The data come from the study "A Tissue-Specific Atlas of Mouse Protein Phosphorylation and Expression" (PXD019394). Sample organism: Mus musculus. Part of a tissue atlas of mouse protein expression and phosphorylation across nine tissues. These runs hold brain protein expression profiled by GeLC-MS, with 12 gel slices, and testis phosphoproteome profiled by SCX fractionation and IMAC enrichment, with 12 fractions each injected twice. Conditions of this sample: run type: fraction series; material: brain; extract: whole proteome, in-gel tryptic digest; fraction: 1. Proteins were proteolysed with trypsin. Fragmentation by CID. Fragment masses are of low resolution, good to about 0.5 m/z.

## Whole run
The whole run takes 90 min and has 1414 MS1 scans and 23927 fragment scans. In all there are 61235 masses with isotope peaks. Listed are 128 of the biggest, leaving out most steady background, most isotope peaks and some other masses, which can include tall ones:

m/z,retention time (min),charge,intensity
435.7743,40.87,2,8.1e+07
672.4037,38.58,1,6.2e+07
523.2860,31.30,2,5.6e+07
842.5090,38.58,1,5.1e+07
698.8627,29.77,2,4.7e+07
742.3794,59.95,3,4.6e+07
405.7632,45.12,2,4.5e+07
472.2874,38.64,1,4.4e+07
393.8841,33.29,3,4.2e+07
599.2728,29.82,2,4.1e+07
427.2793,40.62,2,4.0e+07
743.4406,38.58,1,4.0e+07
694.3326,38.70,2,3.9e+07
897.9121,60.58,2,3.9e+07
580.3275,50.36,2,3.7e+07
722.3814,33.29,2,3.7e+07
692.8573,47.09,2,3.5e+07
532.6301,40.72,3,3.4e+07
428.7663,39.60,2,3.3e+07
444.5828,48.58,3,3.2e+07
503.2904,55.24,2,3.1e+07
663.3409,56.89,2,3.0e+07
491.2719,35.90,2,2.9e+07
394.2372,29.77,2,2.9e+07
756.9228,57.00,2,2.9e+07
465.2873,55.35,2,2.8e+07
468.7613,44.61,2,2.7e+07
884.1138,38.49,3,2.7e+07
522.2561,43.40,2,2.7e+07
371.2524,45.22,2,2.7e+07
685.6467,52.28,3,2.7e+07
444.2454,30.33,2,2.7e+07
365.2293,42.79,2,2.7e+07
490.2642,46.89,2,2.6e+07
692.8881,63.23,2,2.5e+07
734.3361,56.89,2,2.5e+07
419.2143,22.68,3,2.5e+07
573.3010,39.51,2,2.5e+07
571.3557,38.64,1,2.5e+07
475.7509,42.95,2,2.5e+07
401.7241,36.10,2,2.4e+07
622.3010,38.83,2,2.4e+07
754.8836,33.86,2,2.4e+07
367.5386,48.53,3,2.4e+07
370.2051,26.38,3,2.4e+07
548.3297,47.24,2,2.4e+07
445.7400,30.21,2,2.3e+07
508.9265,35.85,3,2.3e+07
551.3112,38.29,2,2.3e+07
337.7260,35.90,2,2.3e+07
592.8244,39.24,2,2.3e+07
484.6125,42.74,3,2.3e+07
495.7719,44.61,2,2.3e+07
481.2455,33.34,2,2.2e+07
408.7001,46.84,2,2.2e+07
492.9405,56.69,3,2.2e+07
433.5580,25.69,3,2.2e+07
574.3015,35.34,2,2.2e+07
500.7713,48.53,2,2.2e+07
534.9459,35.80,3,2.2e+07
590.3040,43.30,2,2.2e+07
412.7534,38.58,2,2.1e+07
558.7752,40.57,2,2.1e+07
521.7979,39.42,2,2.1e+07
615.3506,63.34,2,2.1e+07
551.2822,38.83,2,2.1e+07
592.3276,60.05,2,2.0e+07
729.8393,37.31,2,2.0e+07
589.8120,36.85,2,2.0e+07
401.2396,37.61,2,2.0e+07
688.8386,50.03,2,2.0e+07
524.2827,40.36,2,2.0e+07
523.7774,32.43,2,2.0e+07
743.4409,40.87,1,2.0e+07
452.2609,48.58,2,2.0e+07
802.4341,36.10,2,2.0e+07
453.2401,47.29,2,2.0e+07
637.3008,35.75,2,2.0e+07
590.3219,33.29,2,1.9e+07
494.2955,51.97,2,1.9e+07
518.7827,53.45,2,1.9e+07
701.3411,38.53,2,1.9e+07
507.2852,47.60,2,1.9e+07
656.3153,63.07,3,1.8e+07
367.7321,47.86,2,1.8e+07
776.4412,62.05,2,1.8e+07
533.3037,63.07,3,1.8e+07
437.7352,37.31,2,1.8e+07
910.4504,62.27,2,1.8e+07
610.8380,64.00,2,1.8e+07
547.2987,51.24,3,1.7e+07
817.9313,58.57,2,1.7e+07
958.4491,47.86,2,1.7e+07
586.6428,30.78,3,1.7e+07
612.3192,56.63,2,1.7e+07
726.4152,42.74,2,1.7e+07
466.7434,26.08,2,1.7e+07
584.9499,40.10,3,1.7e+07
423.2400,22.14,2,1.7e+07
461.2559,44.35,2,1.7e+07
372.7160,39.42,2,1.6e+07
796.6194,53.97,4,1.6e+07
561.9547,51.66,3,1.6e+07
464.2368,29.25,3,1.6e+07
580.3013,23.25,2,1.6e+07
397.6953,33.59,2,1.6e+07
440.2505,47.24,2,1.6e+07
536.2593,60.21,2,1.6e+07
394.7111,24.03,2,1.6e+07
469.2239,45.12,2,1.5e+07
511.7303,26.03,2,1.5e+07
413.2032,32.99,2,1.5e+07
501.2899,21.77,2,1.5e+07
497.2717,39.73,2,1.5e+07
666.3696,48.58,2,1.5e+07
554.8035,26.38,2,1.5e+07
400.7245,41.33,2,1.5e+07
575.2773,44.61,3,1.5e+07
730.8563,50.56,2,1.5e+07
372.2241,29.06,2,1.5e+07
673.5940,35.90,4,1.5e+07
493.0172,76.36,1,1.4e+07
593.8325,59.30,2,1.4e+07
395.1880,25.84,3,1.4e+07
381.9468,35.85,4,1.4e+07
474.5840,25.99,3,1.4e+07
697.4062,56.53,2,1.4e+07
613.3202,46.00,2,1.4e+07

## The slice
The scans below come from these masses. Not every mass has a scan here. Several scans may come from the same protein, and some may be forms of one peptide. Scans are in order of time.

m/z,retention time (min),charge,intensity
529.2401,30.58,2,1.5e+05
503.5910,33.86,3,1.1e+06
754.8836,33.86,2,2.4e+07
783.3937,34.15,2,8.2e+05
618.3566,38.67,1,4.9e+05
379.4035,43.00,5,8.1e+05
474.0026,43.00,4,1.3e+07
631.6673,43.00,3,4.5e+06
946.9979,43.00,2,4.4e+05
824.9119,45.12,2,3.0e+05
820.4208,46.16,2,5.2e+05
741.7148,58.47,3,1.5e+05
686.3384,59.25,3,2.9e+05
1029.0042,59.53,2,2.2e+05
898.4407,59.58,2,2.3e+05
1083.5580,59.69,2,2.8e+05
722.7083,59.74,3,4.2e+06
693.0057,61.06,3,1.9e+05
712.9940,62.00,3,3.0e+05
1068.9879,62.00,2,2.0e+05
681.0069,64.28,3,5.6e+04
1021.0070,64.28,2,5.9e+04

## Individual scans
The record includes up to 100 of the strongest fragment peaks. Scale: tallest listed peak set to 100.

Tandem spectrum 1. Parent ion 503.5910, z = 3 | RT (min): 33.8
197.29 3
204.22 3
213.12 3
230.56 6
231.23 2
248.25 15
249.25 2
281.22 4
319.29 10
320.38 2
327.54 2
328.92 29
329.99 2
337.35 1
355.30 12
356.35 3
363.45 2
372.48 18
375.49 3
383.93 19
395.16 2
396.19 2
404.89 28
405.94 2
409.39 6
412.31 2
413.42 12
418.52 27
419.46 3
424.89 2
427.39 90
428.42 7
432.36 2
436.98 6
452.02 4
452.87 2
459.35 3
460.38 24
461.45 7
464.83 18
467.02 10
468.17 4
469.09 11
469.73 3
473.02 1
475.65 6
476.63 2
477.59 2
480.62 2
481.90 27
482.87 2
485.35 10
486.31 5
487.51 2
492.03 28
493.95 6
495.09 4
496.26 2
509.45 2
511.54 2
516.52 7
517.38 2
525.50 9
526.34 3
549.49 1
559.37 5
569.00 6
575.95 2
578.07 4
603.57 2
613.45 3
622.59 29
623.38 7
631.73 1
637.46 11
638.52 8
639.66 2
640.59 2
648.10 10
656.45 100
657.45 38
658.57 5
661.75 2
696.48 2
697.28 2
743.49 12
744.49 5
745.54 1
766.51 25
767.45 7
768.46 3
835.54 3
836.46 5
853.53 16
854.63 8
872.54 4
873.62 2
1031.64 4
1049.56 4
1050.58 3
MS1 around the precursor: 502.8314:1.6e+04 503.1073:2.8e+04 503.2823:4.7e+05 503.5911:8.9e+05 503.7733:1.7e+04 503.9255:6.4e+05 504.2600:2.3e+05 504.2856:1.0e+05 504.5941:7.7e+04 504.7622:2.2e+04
Interpretation: VPSAPGQESPVPDTK (high)
Annotation: b2 (197.29) | y2 (248.25) | b7++ (319.29) | y6++ (328.92) | b4 (355.30) | b4 iso1 (356.35) | y7++ (372.48) | b8++ (383.93) | b9-H2O++ (418.52) | b9++ (427.39) | y8++ (436.98) | y4 (460.38) | y4 iso1 (461.45) | b10-H2O++ (467.02) | y9-H2O++ (492.03) | b11++ (525.50) | y5 (559.37) | y11++ (578.07) | y12++ (613.45) | b13-H2O++ (622.59) | b7 (637.46) | y13-H2O++ (648.10) | y6 (656.45) | y6 iso1 (657.45) | y7 (743.49) | y7 iso1 (744.49) | b8 (766.51) | b8 iso1 (767.45) | b9-H2O (835.54) | b9-NH3 (836.46) | b9 (853.53) | b9 iso1 (854.63) | y8 (872.54) | y8 iso1 (873.62) | b11-H2O (1031.64) | b11 (1049.56) | b11 iso1 (1050.58)

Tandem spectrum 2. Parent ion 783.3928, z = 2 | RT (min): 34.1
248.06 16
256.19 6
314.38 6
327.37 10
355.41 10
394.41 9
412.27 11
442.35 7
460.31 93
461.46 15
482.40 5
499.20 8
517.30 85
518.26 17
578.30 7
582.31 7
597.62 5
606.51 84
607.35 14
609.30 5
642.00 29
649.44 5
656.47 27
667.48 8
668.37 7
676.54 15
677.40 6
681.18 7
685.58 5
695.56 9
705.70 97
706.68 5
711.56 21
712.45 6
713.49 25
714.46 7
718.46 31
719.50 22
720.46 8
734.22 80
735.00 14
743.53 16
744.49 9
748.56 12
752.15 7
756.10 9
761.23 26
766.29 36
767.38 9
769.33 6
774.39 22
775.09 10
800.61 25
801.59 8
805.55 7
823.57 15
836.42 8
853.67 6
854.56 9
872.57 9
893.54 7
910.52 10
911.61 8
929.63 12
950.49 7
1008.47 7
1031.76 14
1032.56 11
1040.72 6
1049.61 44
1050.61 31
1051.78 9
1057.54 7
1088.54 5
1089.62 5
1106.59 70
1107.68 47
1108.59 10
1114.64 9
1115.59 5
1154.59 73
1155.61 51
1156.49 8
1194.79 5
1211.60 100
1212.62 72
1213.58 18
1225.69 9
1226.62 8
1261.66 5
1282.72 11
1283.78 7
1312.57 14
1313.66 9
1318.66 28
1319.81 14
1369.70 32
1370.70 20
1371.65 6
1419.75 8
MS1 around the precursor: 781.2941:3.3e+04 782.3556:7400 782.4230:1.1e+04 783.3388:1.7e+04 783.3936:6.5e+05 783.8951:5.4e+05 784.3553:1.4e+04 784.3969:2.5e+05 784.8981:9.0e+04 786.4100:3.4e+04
Interpretation: VPSAPGQESPVPD[Carbamidomethyl]TK (low) or VPSAPGQE[Carbamidomethyl]SPVPDTK (very low)
Annotation (first sequence): y2 (248.06) | a3 (256.19) | y4-H2O (499.20) | y4 (517.30) | y4 iso1 (518.26) | y11++ (606.51) | y12++ (642.00) | y13-H2O++ (676.54) | y13++ (685.58) | y6 (713.49) | y6 iso1 (714.46) | y14++ (734.22) | b8 (766.29) | b8 iso1 (767.38) | p-H2O++ (774.39) | b9-NH3 (836.42) | y8 (929.63) | b10 (950.49) | b11 (1049.61) | b11 iso1 (1050.61) | y9 (1057.54) | y10 (1114.64) | y10 iso1 (1115.59) | y11 (1211.60) | y11 iso1 (1212.62) | y12 (1282.72) | y12 iso1 (1283.78) | b13 (1318.66) | b13 iso1 (1319.81) | y13 (1369.70) | y13 iso1 (1370.70) | b14 (1419.75)

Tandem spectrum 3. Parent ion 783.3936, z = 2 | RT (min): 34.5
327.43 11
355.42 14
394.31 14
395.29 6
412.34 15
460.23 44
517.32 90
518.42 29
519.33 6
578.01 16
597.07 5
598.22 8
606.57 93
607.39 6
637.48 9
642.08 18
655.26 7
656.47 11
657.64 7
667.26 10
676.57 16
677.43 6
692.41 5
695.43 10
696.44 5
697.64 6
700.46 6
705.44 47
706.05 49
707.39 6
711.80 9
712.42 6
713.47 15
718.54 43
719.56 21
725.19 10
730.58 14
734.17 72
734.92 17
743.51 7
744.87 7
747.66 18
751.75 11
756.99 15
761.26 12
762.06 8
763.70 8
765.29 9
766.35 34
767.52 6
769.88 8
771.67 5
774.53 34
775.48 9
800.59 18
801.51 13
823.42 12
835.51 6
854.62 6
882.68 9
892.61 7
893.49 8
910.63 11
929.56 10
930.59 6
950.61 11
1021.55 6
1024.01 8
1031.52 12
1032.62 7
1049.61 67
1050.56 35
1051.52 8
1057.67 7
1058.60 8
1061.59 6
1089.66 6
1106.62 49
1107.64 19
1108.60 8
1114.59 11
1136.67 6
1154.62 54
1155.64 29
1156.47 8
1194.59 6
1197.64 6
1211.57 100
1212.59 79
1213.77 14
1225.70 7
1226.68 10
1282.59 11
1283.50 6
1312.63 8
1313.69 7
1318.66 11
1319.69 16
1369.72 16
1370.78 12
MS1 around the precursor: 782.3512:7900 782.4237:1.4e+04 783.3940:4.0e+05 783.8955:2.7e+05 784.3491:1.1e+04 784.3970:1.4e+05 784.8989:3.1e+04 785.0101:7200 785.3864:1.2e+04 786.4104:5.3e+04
Against scan 1, this peptide measures about 57.02 Da heavier. Shared peaks include that scan's b4, b7, b8 and b11. Moved by the same mass, divided by the ion's charge: scan 1's y4 to 517.32, y6 to 713.47, y7 to 800.59, y8 to 929.56, y11++ to 606.57.
Interpretation: VPSAPGQESPVPD[Carbamidomethyl]TK (medium)
Annotation: b4 (355.42) | y4 (517.32) | y4 iso1 (518.42) | y11++ (606.57) | b7 (637.48) | y12++ (642.08) | y6-H2O (695.43) | y6 (713.47) | y14++ (734.17) | b8 (766.35) | b8 iso1 (767.52) | p-H2O++ (774.53) | y7 (800.59) | b9-H2O (835.51) | y8 (929.56) | y8 iso1 (930.59) | b10 (950.61) | a11 (1021.55) | b11-H2O (1031.52) | b11 (1049.61) | b11 iso1 (1050.56) | y9 (1057.67) | y10 (1114.59) | y11-NH3 (1194.59) | y11 (1211.57) | y11 iso1 (1212.59) | y12 (1282.59) | y12 iso1 (1283.50) | b13 (1318.66) | y13 (1369.72) | y13 iso1 (1370.78)

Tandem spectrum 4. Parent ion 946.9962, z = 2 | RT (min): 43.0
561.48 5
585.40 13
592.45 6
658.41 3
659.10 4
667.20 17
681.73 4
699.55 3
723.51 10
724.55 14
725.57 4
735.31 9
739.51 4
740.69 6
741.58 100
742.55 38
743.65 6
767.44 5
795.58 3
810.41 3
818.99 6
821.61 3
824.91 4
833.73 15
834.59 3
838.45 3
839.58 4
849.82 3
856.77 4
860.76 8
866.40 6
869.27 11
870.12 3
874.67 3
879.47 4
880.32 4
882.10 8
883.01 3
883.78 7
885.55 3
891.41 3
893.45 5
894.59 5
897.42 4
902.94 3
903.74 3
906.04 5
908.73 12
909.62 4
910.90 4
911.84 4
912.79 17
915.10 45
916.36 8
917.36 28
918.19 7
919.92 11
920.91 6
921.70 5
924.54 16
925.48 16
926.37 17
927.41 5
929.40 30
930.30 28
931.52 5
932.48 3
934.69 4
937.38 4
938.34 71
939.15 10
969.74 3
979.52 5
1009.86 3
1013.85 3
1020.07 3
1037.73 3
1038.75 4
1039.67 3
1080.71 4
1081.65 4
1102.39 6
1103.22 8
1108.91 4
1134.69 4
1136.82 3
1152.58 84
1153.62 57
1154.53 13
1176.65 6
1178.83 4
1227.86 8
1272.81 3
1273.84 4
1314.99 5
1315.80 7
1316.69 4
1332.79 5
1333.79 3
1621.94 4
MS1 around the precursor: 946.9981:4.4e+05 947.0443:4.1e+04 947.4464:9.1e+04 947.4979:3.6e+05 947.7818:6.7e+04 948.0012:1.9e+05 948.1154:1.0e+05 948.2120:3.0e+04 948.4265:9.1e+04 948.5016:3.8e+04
Interpretation: KVWFPHELDGQGARPR (high)
Annotation: b4 (561.48) | b5 (658.41) | y12++ (667.20) | y7-H2O (723.51) | y7-NH3 or b13-H2O++ (724.55) | y7 (741.58) | y7 iso1 (742.55) | a6 (767.44) | b6 (795.58) | y14++ (833.73) | y8-H2O (838.45) | b7 (924.54) | p-H2O++ (938.34) | b8 (1037.73) | y10-H2O (1080.71) | y10-NH3 (1081.65) | b9-H2O (1134.69) | b9 (1152.58) | b9 iso1 (1153.62) | y12-NH3 (1315.80) | y12-NH3 iso1 (1316.69) | y12 (1332.79) | y12 iso1 (1333.79) | b14 (1621.94)

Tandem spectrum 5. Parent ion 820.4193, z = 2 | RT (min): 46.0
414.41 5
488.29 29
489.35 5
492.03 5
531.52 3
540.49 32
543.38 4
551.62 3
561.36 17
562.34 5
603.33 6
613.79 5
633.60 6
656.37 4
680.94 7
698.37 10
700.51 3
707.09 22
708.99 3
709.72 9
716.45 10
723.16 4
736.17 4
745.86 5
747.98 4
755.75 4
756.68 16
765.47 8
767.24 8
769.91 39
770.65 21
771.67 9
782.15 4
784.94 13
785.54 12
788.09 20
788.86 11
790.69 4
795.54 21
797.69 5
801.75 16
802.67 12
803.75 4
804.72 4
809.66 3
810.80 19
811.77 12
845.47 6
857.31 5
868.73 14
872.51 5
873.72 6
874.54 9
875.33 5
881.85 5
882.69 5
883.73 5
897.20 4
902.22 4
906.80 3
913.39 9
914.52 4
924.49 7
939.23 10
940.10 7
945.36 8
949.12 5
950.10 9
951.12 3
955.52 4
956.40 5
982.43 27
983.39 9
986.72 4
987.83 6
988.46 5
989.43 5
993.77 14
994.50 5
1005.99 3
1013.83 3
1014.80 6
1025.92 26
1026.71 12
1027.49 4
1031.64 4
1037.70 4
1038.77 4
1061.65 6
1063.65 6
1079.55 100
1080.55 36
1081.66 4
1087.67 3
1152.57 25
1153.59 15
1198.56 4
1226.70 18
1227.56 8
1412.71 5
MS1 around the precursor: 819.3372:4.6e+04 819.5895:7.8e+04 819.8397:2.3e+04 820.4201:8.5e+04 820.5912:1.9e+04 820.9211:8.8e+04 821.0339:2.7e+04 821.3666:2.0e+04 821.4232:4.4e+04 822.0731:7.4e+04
Against scan 4, the neutral mass is about 253.15 Da lighter. Recurring here: that scan's b4, b6, b7, b8 and b9. Shifted by that mass, divided by the ion's charge: scan 4's y7 to 488.29 (y5 here), y12 to 1079.55 (y10 here), y12++ to 540.49 (y10++ here), y14++ to 707.09 (y12++ here).
Interpretation: KVWFPHELDGQGAR (high)
Annotation: y5 (488.29) | y5 iso1 (489.35) | y10++ (540.49) | b4-H2O (543.38) | b4 (561.36) | b4 iso1 (562.34) | y6 (603.33) | y12++ (707.09) | y7 (716.45) | y13++ (756.68) | b6 (795.54) | y8 (845.47) | b7 (924.49) | y9 (982.43) | y9 iso1 (983.39) | b8 (1037.70) | b8 iso1 (1038.77) | y10 (1079.55) | y10 iso1 (1080.55) | b9 (1152.57) | b9 iso1 (1153.59) | y11 (1226.70) | y11 iso1 (1227.56) | y12 (1412.71)

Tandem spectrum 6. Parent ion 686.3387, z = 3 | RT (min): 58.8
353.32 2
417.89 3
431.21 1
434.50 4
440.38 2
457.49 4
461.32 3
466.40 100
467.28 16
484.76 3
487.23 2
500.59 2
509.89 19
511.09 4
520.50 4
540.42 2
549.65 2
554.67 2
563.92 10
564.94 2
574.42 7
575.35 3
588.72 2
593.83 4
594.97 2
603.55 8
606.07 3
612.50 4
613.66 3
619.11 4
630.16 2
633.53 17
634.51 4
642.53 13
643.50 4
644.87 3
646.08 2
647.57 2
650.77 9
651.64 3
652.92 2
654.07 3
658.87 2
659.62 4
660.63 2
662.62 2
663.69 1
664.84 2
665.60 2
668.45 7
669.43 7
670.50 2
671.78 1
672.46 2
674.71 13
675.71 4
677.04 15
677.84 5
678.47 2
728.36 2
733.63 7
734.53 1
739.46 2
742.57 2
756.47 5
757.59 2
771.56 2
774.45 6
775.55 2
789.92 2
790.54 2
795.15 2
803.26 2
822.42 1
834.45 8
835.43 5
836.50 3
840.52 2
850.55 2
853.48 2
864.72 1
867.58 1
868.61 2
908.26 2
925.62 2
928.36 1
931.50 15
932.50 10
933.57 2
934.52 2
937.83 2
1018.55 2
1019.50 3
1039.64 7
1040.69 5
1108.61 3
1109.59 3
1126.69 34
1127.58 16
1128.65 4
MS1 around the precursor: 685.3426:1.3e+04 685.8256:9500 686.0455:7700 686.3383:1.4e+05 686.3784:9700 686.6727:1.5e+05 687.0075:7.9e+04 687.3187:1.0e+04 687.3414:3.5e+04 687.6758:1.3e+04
Interpretation: SPFEIISPPASPPEM[Oxidation]TGQR (fairly high)
Annotation: y8++ (466.40) | y9++ (509.89) | b11++ (563.92) | b5 (574.42) | b5 iso1 (575.35) | y11++ (593.83) | y12-H2O++ (633.53) | y12++ (642.53) | b6-H2O (669.43) | b6-H2O iso1 (670.50) | y13-H2O++ (677.04) | y14++ (742.57) | b7-H2O (756.47) | b7-H2O iso1 (757.59) | b7 (774.45) | b7 iso1 (775.55) | y7 (834.45) | y7 iso1 (835.43) | y8 (931.50) | y8 iso1 (932.50) | y9 (1018.55) | b10 (1039.64) | b10 iso1 (1040.69) | b11 (1126.69) | b11 iso1 (1127.58)

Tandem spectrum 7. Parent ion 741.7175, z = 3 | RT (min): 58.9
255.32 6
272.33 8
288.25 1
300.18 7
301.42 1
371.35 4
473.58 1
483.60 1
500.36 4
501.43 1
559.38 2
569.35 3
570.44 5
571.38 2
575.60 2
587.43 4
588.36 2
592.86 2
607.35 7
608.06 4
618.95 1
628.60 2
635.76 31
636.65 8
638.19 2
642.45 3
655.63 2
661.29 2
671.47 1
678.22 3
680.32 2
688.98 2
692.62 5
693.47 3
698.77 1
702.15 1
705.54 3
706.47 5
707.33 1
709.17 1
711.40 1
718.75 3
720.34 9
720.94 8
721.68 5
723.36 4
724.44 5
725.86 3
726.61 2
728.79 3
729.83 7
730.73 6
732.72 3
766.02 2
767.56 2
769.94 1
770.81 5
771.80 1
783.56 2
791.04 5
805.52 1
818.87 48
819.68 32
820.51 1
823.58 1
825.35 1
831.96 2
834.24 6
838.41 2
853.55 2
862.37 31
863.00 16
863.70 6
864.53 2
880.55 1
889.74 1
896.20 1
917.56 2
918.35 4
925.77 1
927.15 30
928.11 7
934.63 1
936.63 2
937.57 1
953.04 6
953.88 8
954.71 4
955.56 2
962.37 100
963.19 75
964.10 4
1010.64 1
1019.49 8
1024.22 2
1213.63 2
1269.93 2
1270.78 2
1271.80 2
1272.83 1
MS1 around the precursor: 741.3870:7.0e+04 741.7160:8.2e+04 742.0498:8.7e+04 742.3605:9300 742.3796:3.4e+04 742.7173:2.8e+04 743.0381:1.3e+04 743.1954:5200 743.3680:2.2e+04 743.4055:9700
Interpretation: WLAESPVGLPPEE[Carbamidomethyl]EDKLTR (very low) or WLAESPVGLPPE[Carbamidomethyl]EEDKLTR (very low)
Annotation (first sequence): a2 (272.33) | b2 (300.18) | y10++ (635.76) | y11++ (692.62) | y12++ (720.94) | b7 (783.56) | y14++ (818.87) | y15++ (862.37) | y16++ (927.15) | y17++ (962.37) | y18++ (1019.49)

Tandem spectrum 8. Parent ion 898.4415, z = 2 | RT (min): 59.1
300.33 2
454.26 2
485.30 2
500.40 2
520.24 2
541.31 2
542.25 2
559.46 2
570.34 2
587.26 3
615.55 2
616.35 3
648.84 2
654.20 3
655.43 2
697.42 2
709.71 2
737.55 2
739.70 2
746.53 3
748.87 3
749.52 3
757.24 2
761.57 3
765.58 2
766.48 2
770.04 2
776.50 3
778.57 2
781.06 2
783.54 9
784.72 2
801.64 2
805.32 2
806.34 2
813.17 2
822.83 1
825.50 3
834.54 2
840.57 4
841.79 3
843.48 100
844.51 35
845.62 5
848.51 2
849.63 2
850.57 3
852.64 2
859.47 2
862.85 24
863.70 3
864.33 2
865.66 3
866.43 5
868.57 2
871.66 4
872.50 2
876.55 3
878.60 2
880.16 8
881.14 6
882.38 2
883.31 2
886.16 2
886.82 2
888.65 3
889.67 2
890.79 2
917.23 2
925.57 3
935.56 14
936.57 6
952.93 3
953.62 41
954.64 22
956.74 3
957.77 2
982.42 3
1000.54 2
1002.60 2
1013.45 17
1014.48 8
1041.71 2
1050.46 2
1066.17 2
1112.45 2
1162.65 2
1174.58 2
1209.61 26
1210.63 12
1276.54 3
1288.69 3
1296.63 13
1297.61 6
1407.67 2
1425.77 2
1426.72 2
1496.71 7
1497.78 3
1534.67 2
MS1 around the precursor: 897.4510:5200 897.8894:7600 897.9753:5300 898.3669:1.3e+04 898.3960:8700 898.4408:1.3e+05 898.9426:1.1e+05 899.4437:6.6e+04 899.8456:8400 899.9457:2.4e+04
Interpretation: WLAESPVGLPPEEEDK (high)
Annotation: b2 (300.33) | a5 (559.46) | b5 (587.26) | y6 (746.53) | y14++ (748.87) | b7 (783.54) | b7 iso1 (784.72) | y7-H2O (825.50) | b8 (840.57) | y7 (843.48) | y7 iso1 (844.51) | a9 (925.57) | b9-H2O (935.56) | b9-H2O iso1 (936.57) | b9 (953.62) | b9 iso1 (954.64) | y9 (1013.45) | y9 iso1 (1014.48) | y11 (1209.61) | y11 iso1 (1210.63) | b12 (1276.54) | y12 (1296.63) | y12 iso1 (1297.61) | y13 (1425.77) | y13 iso1 (1426.72) | y14 (1496.71) | y14 iso1 (1497.78)

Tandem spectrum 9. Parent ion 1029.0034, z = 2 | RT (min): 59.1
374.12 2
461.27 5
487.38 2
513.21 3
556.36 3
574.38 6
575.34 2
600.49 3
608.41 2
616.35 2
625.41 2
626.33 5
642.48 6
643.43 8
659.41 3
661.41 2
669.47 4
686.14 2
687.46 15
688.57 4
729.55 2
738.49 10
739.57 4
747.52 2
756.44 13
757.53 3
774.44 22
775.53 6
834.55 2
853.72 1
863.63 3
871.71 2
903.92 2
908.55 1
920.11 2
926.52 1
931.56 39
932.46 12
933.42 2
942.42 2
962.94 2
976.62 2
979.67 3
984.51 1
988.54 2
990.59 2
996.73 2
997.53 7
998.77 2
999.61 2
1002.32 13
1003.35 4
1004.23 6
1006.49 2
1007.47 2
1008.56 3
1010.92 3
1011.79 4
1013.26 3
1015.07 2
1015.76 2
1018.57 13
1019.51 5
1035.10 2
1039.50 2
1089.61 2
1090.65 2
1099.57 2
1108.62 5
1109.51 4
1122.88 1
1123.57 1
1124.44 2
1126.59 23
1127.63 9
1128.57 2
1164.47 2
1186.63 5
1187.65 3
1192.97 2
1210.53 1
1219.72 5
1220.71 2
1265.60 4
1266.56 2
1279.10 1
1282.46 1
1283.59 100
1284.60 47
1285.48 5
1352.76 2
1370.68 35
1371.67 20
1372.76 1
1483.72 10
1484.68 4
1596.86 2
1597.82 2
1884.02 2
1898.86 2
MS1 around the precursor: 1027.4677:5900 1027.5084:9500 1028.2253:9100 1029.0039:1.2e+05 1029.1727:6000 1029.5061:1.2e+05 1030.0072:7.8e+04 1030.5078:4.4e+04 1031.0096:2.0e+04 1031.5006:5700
The same neutral mass as scan 6, at another charge and at about the same time. Recurring here: scan 6's b5, b7, b11, y8, y9 and y12++.
Interpretation: SPFEIISPPASPPEM[Oxidation]TGQR (high)
Annotation: b5-H2O (556.36) | b5 (574.38) | b5 iso1 (575.34) | y12++ (642.48) | a6 (659.41) | b6-H2O (669.47) | b6 (687.46) | b6 iso1 (688.57) | b7-H2O (756.44) | b7-H2O iso1 (757.53) | b7 (774.44) | b7 iso1 (775.53) | y16++ (863.63) | y8 (931.56) | y8 iso1 (932.46) | y9 (1018.57) | y9 iso1 (1019.51) | b11-H2O (1108.62) | b11-H2O iso1 (1109.51) | b11 (1126.59) | b11 iso1 (1127.63) | y11 (1186.63) | y11 iso1 (1187.65) | y12-H2O (1265.60) | y12 (1283.59) | y12 iso1 (1284.60) | y13 (1370.68) | y13 iso1 (1371.67) | y14 (1483.72) | y14 iso1 (1484.68)

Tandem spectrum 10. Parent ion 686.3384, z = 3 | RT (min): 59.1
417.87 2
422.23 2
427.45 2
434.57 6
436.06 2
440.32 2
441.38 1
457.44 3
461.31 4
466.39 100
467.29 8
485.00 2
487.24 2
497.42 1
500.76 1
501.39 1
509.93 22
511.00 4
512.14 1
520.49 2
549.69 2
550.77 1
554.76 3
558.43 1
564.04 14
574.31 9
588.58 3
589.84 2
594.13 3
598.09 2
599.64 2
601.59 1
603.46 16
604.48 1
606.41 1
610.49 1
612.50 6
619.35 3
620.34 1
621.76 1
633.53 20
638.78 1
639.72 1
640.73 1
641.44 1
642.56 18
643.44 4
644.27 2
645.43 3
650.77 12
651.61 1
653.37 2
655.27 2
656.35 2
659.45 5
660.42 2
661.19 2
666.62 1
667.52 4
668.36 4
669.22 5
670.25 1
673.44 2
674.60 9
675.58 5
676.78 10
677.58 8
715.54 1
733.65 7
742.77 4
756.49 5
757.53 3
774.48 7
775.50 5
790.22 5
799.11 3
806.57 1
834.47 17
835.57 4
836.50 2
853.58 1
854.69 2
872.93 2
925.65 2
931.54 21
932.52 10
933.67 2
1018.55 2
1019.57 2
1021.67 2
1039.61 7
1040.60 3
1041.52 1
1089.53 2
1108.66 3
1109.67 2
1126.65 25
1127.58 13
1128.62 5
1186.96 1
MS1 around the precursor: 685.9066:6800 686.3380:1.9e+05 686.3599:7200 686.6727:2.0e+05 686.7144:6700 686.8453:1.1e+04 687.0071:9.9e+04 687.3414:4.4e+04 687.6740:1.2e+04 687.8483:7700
The same precursor as scan 6 and at about the same time. Recurring here: scan 6's b10, b11, b11++, y7, y8, y8++, y9++ and y12++.
Interpretation: SPFEIISPPASPPEM[Oxidation]TGQR (fairly high)
Annotation: y8++ (466.39) | y9++ (509.93) | b11++ (564.04) | b5 (574.31) | b12-H2O++ (603.46) | b12++ (612.50) | y12-H2O++ (633.53) | y12++ (642.56) | a6 (659.45) | y13-H2O++ (676.78) | b7-H2O (756.49) | b7-H2O iso1 (757.53) | b7 (774.48) | y7 (834.47) | y7 iso1 (835.57) | y8 (931.54) | y8 iso1 (932.52) | b10 (1039.61) | b10 iso1 (1040.60) | y10 (1089.53) | b11-H2O (1108.66) | b11-H2O iso1 (1109.67) | b11 (1126.65) | b11 iso1 (1127.58)

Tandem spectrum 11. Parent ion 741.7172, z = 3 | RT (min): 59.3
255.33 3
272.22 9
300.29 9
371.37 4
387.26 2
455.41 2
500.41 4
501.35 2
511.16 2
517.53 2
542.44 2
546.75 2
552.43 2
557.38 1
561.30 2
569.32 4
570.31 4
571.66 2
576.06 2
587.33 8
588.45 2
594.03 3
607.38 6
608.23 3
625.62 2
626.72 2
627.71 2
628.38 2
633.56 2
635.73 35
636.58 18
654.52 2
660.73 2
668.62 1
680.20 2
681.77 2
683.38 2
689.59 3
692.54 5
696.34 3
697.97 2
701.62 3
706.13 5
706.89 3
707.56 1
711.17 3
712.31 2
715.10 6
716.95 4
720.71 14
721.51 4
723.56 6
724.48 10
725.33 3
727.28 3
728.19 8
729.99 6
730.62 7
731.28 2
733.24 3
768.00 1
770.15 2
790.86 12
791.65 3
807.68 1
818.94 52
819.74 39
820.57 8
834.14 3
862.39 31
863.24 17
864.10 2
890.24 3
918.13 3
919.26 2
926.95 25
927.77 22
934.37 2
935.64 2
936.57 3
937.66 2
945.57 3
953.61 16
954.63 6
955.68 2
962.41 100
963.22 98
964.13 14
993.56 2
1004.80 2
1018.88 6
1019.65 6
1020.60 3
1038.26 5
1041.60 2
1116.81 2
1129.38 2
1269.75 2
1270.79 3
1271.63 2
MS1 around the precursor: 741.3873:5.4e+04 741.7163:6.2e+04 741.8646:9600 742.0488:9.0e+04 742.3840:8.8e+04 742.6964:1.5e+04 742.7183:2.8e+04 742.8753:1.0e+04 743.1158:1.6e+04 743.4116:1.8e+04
Interpretation: unassigned

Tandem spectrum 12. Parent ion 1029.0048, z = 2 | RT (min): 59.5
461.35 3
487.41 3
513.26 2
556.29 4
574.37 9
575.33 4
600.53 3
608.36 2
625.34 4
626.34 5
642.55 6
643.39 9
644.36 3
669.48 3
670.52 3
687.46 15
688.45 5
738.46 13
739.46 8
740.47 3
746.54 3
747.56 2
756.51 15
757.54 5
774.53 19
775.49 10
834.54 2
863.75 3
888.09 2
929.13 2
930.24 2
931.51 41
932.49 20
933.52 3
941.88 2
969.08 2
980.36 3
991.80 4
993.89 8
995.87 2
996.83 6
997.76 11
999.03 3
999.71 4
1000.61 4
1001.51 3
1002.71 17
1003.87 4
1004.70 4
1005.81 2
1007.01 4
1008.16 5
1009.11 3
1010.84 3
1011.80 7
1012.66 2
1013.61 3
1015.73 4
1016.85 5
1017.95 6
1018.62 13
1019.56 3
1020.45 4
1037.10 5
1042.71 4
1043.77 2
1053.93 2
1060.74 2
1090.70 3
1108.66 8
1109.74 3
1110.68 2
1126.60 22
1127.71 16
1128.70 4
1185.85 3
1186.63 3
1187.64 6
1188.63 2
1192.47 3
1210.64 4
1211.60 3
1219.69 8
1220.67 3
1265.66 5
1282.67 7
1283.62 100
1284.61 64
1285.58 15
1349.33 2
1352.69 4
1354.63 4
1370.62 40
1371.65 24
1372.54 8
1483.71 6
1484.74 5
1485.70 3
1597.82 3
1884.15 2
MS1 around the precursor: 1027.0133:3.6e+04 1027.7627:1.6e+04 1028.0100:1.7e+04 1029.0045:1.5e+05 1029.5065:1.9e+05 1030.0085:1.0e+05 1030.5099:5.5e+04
Same neutral mass as scan 6, at another charge. Recurring here: scan 6's b5, b7, b11, y7, y8 and y9.
Interpretation: SPFEIISPPASPPEM[Oxidation]TGQR (high)
Annotation: b5-H2O (556.29) | b5 (574.37) | b5 iso1 (575.33) | y5 (608.36) | b6-H2O (669.48) | b6 (687.46) | b6 iso1 (688.45) | a7 (746.54) | b7-H2O (756.51) | b7-H2O iso1 (757.54) | b7 (774.53) | b7 iso1 (775.49) | y7 (834.54) | y8 (931.51) | y8 iso1 (932.49) | y9 (1018.62) | y9 iso1 (1019.56) | b11-H2O (1108.66) | b11-H2O iso1 (1109.74) | b11 (1126.60) | b11 iso1 (1127.71) | y11 (1186.63) | y12-H2O (1265.66) | y12 (1283.62) | y12 iso1 (1284.61) | y13-H2O (1352.69) | y13 (1370.62) | y13 iso1 (1371.65) | y14 (1483.71) | y14 iso1 (1484.74)

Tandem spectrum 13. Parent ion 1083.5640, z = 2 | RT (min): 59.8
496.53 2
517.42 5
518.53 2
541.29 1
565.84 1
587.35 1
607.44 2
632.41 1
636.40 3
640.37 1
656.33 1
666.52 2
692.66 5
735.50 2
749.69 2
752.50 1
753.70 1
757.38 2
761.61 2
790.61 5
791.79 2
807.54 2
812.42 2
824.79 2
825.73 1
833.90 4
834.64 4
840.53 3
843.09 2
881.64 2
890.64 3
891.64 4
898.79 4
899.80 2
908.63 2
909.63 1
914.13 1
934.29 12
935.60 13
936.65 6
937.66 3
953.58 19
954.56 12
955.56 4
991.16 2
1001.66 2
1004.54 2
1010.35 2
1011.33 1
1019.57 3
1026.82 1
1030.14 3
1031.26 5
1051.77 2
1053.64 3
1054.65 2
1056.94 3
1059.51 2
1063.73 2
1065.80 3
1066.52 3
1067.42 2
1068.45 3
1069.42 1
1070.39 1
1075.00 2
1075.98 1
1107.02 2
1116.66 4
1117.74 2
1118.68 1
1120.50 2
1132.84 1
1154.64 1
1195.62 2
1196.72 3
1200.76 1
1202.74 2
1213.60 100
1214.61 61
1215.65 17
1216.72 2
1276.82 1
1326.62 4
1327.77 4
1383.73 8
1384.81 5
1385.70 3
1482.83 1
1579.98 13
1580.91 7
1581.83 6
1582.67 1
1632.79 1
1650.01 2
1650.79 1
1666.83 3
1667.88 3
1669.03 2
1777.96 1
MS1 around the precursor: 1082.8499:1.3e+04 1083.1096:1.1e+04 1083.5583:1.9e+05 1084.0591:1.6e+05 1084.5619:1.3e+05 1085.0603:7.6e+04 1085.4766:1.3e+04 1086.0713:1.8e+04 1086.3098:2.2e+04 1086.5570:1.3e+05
Against scan 8, the neutral mass is about 370.24 Da heavier. Recurring here: scan 8's b8 and b9. Shifted by that mass: scan 8's y6 to 1116.66 (y9 here), y7 to 1213.60 (y10 here), y9 to 1383.73 (y12 here), y11 to 1579.98 (y14 here), y12 to 1666.83 (y15 here).
Interpretation: WLAESPVGLPPEEEDKLTR (fairly high)
Annotation: y4 (517.42) | b6-H2O (666.52) | y12++ (692.66) | y6 (761.61) | y14++ (790.61) | y15++ (833.90) | b8 (840.53) | y7 (890.64) | y17++ (934.29) | b9-H2O (935.60) | b9-H2O iso1 (936.65) | b9 (953.58) | b9 iso1 (954.56) | y8 (1019.57) | y9 (1116.66) | y9 iso1 (1117.74) | y10-NH3 (1196.72) | y10 (1213.60) | y10 iso1 (1214.61) | y11 (1326.62) | y12 (1383.73) | y12 iso1 (1384.81) | y14 (1579.98) | y14 iso1 (1580.91) | y15 (1666.83) | y15 iso1 (1667.88)

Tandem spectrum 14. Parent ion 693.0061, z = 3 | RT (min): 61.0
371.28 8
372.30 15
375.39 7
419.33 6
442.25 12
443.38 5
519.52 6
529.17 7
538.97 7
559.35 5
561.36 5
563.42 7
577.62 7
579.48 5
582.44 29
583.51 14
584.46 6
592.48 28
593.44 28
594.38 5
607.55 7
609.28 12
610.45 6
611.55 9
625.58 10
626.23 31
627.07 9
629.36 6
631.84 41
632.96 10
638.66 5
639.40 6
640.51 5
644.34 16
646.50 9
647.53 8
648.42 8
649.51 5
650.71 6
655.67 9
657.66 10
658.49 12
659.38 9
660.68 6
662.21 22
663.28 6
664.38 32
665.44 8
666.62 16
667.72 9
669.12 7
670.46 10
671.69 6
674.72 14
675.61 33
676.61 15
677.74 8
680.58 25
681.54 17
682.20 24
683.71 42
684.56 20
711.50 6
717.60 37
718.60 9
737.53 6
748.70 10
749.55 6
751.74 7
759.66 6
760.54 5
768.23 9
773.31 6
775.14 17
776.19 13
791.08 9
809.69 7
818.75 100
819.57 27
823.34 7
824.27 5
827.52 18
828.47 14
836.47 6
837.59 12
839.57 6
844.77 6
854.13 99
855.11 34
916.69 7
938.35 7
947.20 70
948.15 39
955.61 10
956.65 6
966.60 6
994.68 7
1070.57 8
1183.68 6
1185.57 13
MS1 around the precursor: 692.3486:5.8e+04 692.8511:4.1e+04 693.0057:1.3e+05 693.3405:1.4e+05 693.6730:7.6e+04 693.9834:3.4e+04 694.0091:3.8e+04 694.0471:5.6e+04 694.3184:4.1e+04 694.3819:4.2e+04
Interpretation: SPWASDFKD[Carbamidomethyl]FQEPLPQK (low) or SPWASDFK[Carbamidomethyl]DFQEPLPQK (very low)
Annotation (first sequence): b3 (371.28) | y3 (372.30) | b4 (442.25) | b4 iso1 (443.38) | b5 (529.17) | y5 (582.44) | y5 iso1 (583.51) | b6-H2O (626.23) | b6-H2O iso1 (627.07) | y15+++ (631.84) | b6 (644.34) | y16+++ (664.38) | b11++ (683.71) | y6 (711.50) | y11++ (717.60) | b12++ (748.70) | b7-H2O (773.31) | y12++ (775.14) | y13++ (818.75) | y7 (839.57) | y14++ (854.13) | y15++ (947.20)

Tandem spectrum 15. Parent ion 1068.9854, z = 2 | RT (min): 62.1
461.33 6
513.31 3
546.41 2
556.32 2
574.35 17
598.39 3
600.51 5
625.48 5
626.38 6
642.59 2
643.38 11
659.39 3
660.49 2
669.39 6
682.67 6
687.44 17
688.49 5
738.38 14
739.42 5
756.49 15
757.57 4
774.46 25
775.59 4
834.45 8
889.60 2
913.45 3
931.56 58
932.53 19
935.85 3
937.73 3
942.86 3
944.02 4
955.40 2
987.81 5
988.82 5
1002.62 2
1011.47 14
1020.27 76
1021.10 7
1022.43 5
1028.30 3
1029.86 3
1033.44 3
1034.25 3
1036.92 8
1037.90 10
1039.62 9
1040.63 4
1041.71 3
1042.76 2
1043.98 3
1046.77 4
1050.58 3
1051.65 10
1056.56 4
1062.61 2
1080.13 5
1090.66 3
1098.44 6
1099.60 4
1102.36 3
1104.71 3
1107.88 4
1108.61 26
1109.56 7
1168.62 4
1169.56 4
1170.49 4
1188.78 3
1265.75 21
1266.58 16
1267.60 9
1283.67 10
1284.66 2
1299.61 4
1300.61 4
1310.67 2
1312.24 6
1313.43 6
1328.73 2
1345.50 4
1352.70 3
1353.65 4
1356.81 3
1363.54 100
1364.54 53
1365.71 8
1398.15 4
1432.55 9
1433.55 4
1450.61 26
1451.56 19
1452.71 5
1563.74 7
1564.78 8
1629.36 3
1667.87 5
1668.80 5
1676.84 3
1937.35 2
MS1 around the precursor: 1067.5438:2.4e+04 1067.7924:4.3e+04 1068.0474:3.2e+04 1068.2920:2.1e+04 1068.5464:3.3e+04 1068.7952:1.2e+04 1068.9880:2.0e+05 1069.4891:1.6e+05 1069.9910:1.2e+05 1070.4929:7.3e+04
Against scan 12, this peptide measures about 79.96 Da heavier. Recurring here: that scan's b5, b6, b7, y7 and y8. Shifted by that mass: that scan's y9 to 1098.44, y11 to 1266.58, y12 to 1363.54, y13 to 1450.61, y14 to 1563.74.
Interpretation: SPFEIISPPAS[Phospho]PPEM[Oxidation]TGQR (fairly high)
Annotation: a5 (546.41) | b5-H2O (556.32) | b5 (574.35) | a6 (659.39) | b6-H2O (669.39) | b6 (687.44) | b6 iso1 (688.49) | b7-H2O (756.49) | b7-H2O iso1 (757.57) | b7 (774.46) | b7 iso1 (775.59) | y7 (834.45) | y8-H2O (913.45) | y8 (931.56) | y8 iso1 (932.53) | p-H3PO4++ (1020.27) | b10 (1039.62) | b10 iso1 (1040.63) | y9 (1098.44) | y9 iso1 (1099.60) | b11-H3PO4 (1108.61) | b11-H3PO4 iso1 (1109.56) | y11-H3PO4 (1168.62) | y10 (1169.56) | y10 iso1 (1170.49) | y12-H3PO4 (1265.75) | y11 (1266.58) | y11 iso1 (1267.60) | y13-H3PO4 (1352.70) | y12 (1363.54) | y12 iso1 (1364.54) | y13 (1450.61) | y13 iso1 (1451.56) | y14 (1563.74)

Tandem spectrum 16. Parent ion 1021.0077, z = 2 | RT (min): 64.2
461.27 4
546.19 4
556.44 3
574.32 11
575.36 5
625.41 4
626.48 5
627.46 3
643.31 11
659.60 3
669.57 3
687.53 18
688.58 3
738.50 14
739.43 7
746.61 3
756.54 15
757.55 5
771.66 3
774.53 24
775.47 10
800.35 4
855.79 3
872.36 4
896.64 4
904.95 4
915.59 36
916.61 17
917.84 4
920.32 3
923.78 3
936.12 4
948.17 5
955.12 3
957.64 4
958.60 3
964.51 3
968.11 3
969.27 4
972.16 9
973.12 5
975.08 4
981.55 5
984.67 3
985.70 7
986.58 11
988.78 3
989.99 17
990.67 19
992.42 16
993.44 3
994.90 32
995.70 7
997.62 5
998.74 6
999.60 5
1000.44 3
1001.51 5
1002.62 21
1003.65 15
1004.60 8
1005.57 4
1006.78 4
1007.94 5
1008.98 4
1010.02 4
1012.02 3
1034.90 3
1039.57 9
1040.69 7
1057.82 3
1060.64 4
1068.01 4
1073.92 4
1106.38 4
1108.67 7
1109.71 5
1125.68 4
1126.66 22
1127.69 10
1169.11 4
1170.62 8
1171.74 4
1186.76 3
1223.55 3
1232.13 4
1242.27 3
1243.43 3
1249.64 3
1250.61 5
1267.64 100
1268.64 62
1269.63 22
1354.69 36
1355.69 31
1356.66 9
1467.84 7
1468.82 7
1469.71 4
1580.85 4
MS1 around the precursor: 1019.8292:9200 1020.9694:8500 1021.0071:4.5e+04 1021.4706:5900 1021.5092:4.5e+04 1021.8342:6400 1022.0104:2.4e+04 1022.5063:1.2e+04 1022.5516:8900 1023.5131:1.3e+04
Against scan 9, the neutral mass is about 15.99 Da lighter. The peaks in common include that scan's b5, b6, b7 and b11. Moved by the same mass: scan 9's y8 to 915.59, y9 to 1002.62, y11 to 1170.62, y12 to 1267.64, y13 to 1354.69.
Interpretation: SPFEIISPPASPPEMTGQR (high)
Annotation: b5-H2O (556.44) | b5 (574.32) | b6 (687.53) | b6 iso1 (688.58) | b7-H2O (756.54) | b7-H2O iso1 (757.55) | b7 (774.53) | b7 iso1 (775.47) | y8 (915.59) | y8 iso1 (916.61) | y9 (1002.62) | y9 iso1 (1003.65) | b10 (1039.57) | b10 iso1 (1040.69) | b11-H2O (1108.67) | b11-H2O iso1 (1109.71) | b11 (1126.66) | b11 iso1 (1127.69) | y11 (1170.62) | y11 iso1 (1171.74) | y12-H2O (1249.64) | y12-NH3 (1250.61) | y12 (1267.64) | y12 iso1 (1268.64) | y13 (1354.69) | y13 iso1 (1355.69) | y14 (1467.84) | y14 iso1 (1468.82)

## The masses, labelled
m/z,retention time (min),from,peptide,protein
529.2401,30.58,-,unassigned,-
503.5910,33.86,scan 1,VPSAPGQESPVPDTK,Map1a
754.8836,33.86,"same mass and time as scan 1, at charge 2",VPSAPGQESPVPDTK,Map1a
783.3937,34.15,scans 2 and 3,VPSAPGQESPVPD[Carbamidomethyl]TK (uncertain),"Map1a, if the peptide is right"
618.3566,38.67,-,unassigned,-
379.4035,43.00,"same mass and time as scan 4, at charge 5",KVWFPHELDGQGARPR,Map1a
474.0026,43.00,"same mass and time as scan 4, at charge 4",KVWFPHELDGQGARPR,Map1a
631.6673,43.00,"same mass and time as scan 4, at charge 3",KVWFPHELDGQGARPR,Map1a
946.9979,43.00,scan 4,KVWFPHELDGQGARPR,Map1a
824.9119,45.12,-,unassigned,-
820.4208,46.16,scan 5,KVWFPHELDGQGAR,Map1a
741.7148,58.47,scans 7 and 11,WLAESPVGLPPEE[Carbamidomethyl]EDKLTR (only a guess),"Map1a, if the peptide is right"
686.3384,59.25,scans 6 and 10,SPFEIISPPASPPEM[Oxidation]TGQR,Map1a
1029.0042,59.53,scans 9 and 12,SPFEIISPPASPPEM[Oxidation]TGQR,Map1a
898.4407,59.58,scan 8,WLAESPVGLPPEEEDK,Map1a
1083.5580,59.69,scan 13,WLAESPVGLPPEEEDKLTR,Map1a
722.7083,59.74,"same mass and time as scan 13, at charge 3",WLAESPVGLPPEEEDKLTR,Map1a
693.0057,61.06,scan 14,SPWASDFKD[Carbamidomethyl]FQEPLPQK (uncertain),"Map1a, if the peptide is right"
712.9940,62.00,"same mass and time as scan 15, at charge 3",SPFEIISPPAS[Phospho]PPEM[Oxidation]TGQR,Map1a
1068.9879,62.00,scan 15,SPFEIISPPAS[Phospho]PPEM[Oxidation]TGQR,Map1a
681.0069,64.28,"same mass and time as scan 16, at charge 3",SPFEIISPPASPPEMTGQR,Map1a
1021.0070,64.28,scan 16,SPFEIISPPASPPEMTGQR,Map1a

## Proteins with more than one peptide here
- Scans 1, 4, 5, 6, 8, 9, 10, 12, 13, 15 and 16: 6 peptides of Microtubule-associated protein 1A (Map1a, Q9QYR6). These scans cover residues 1677-1692 and 1743-1795 of its 2776 residues. Scans 2, 3, 7 and 14 may belong here too.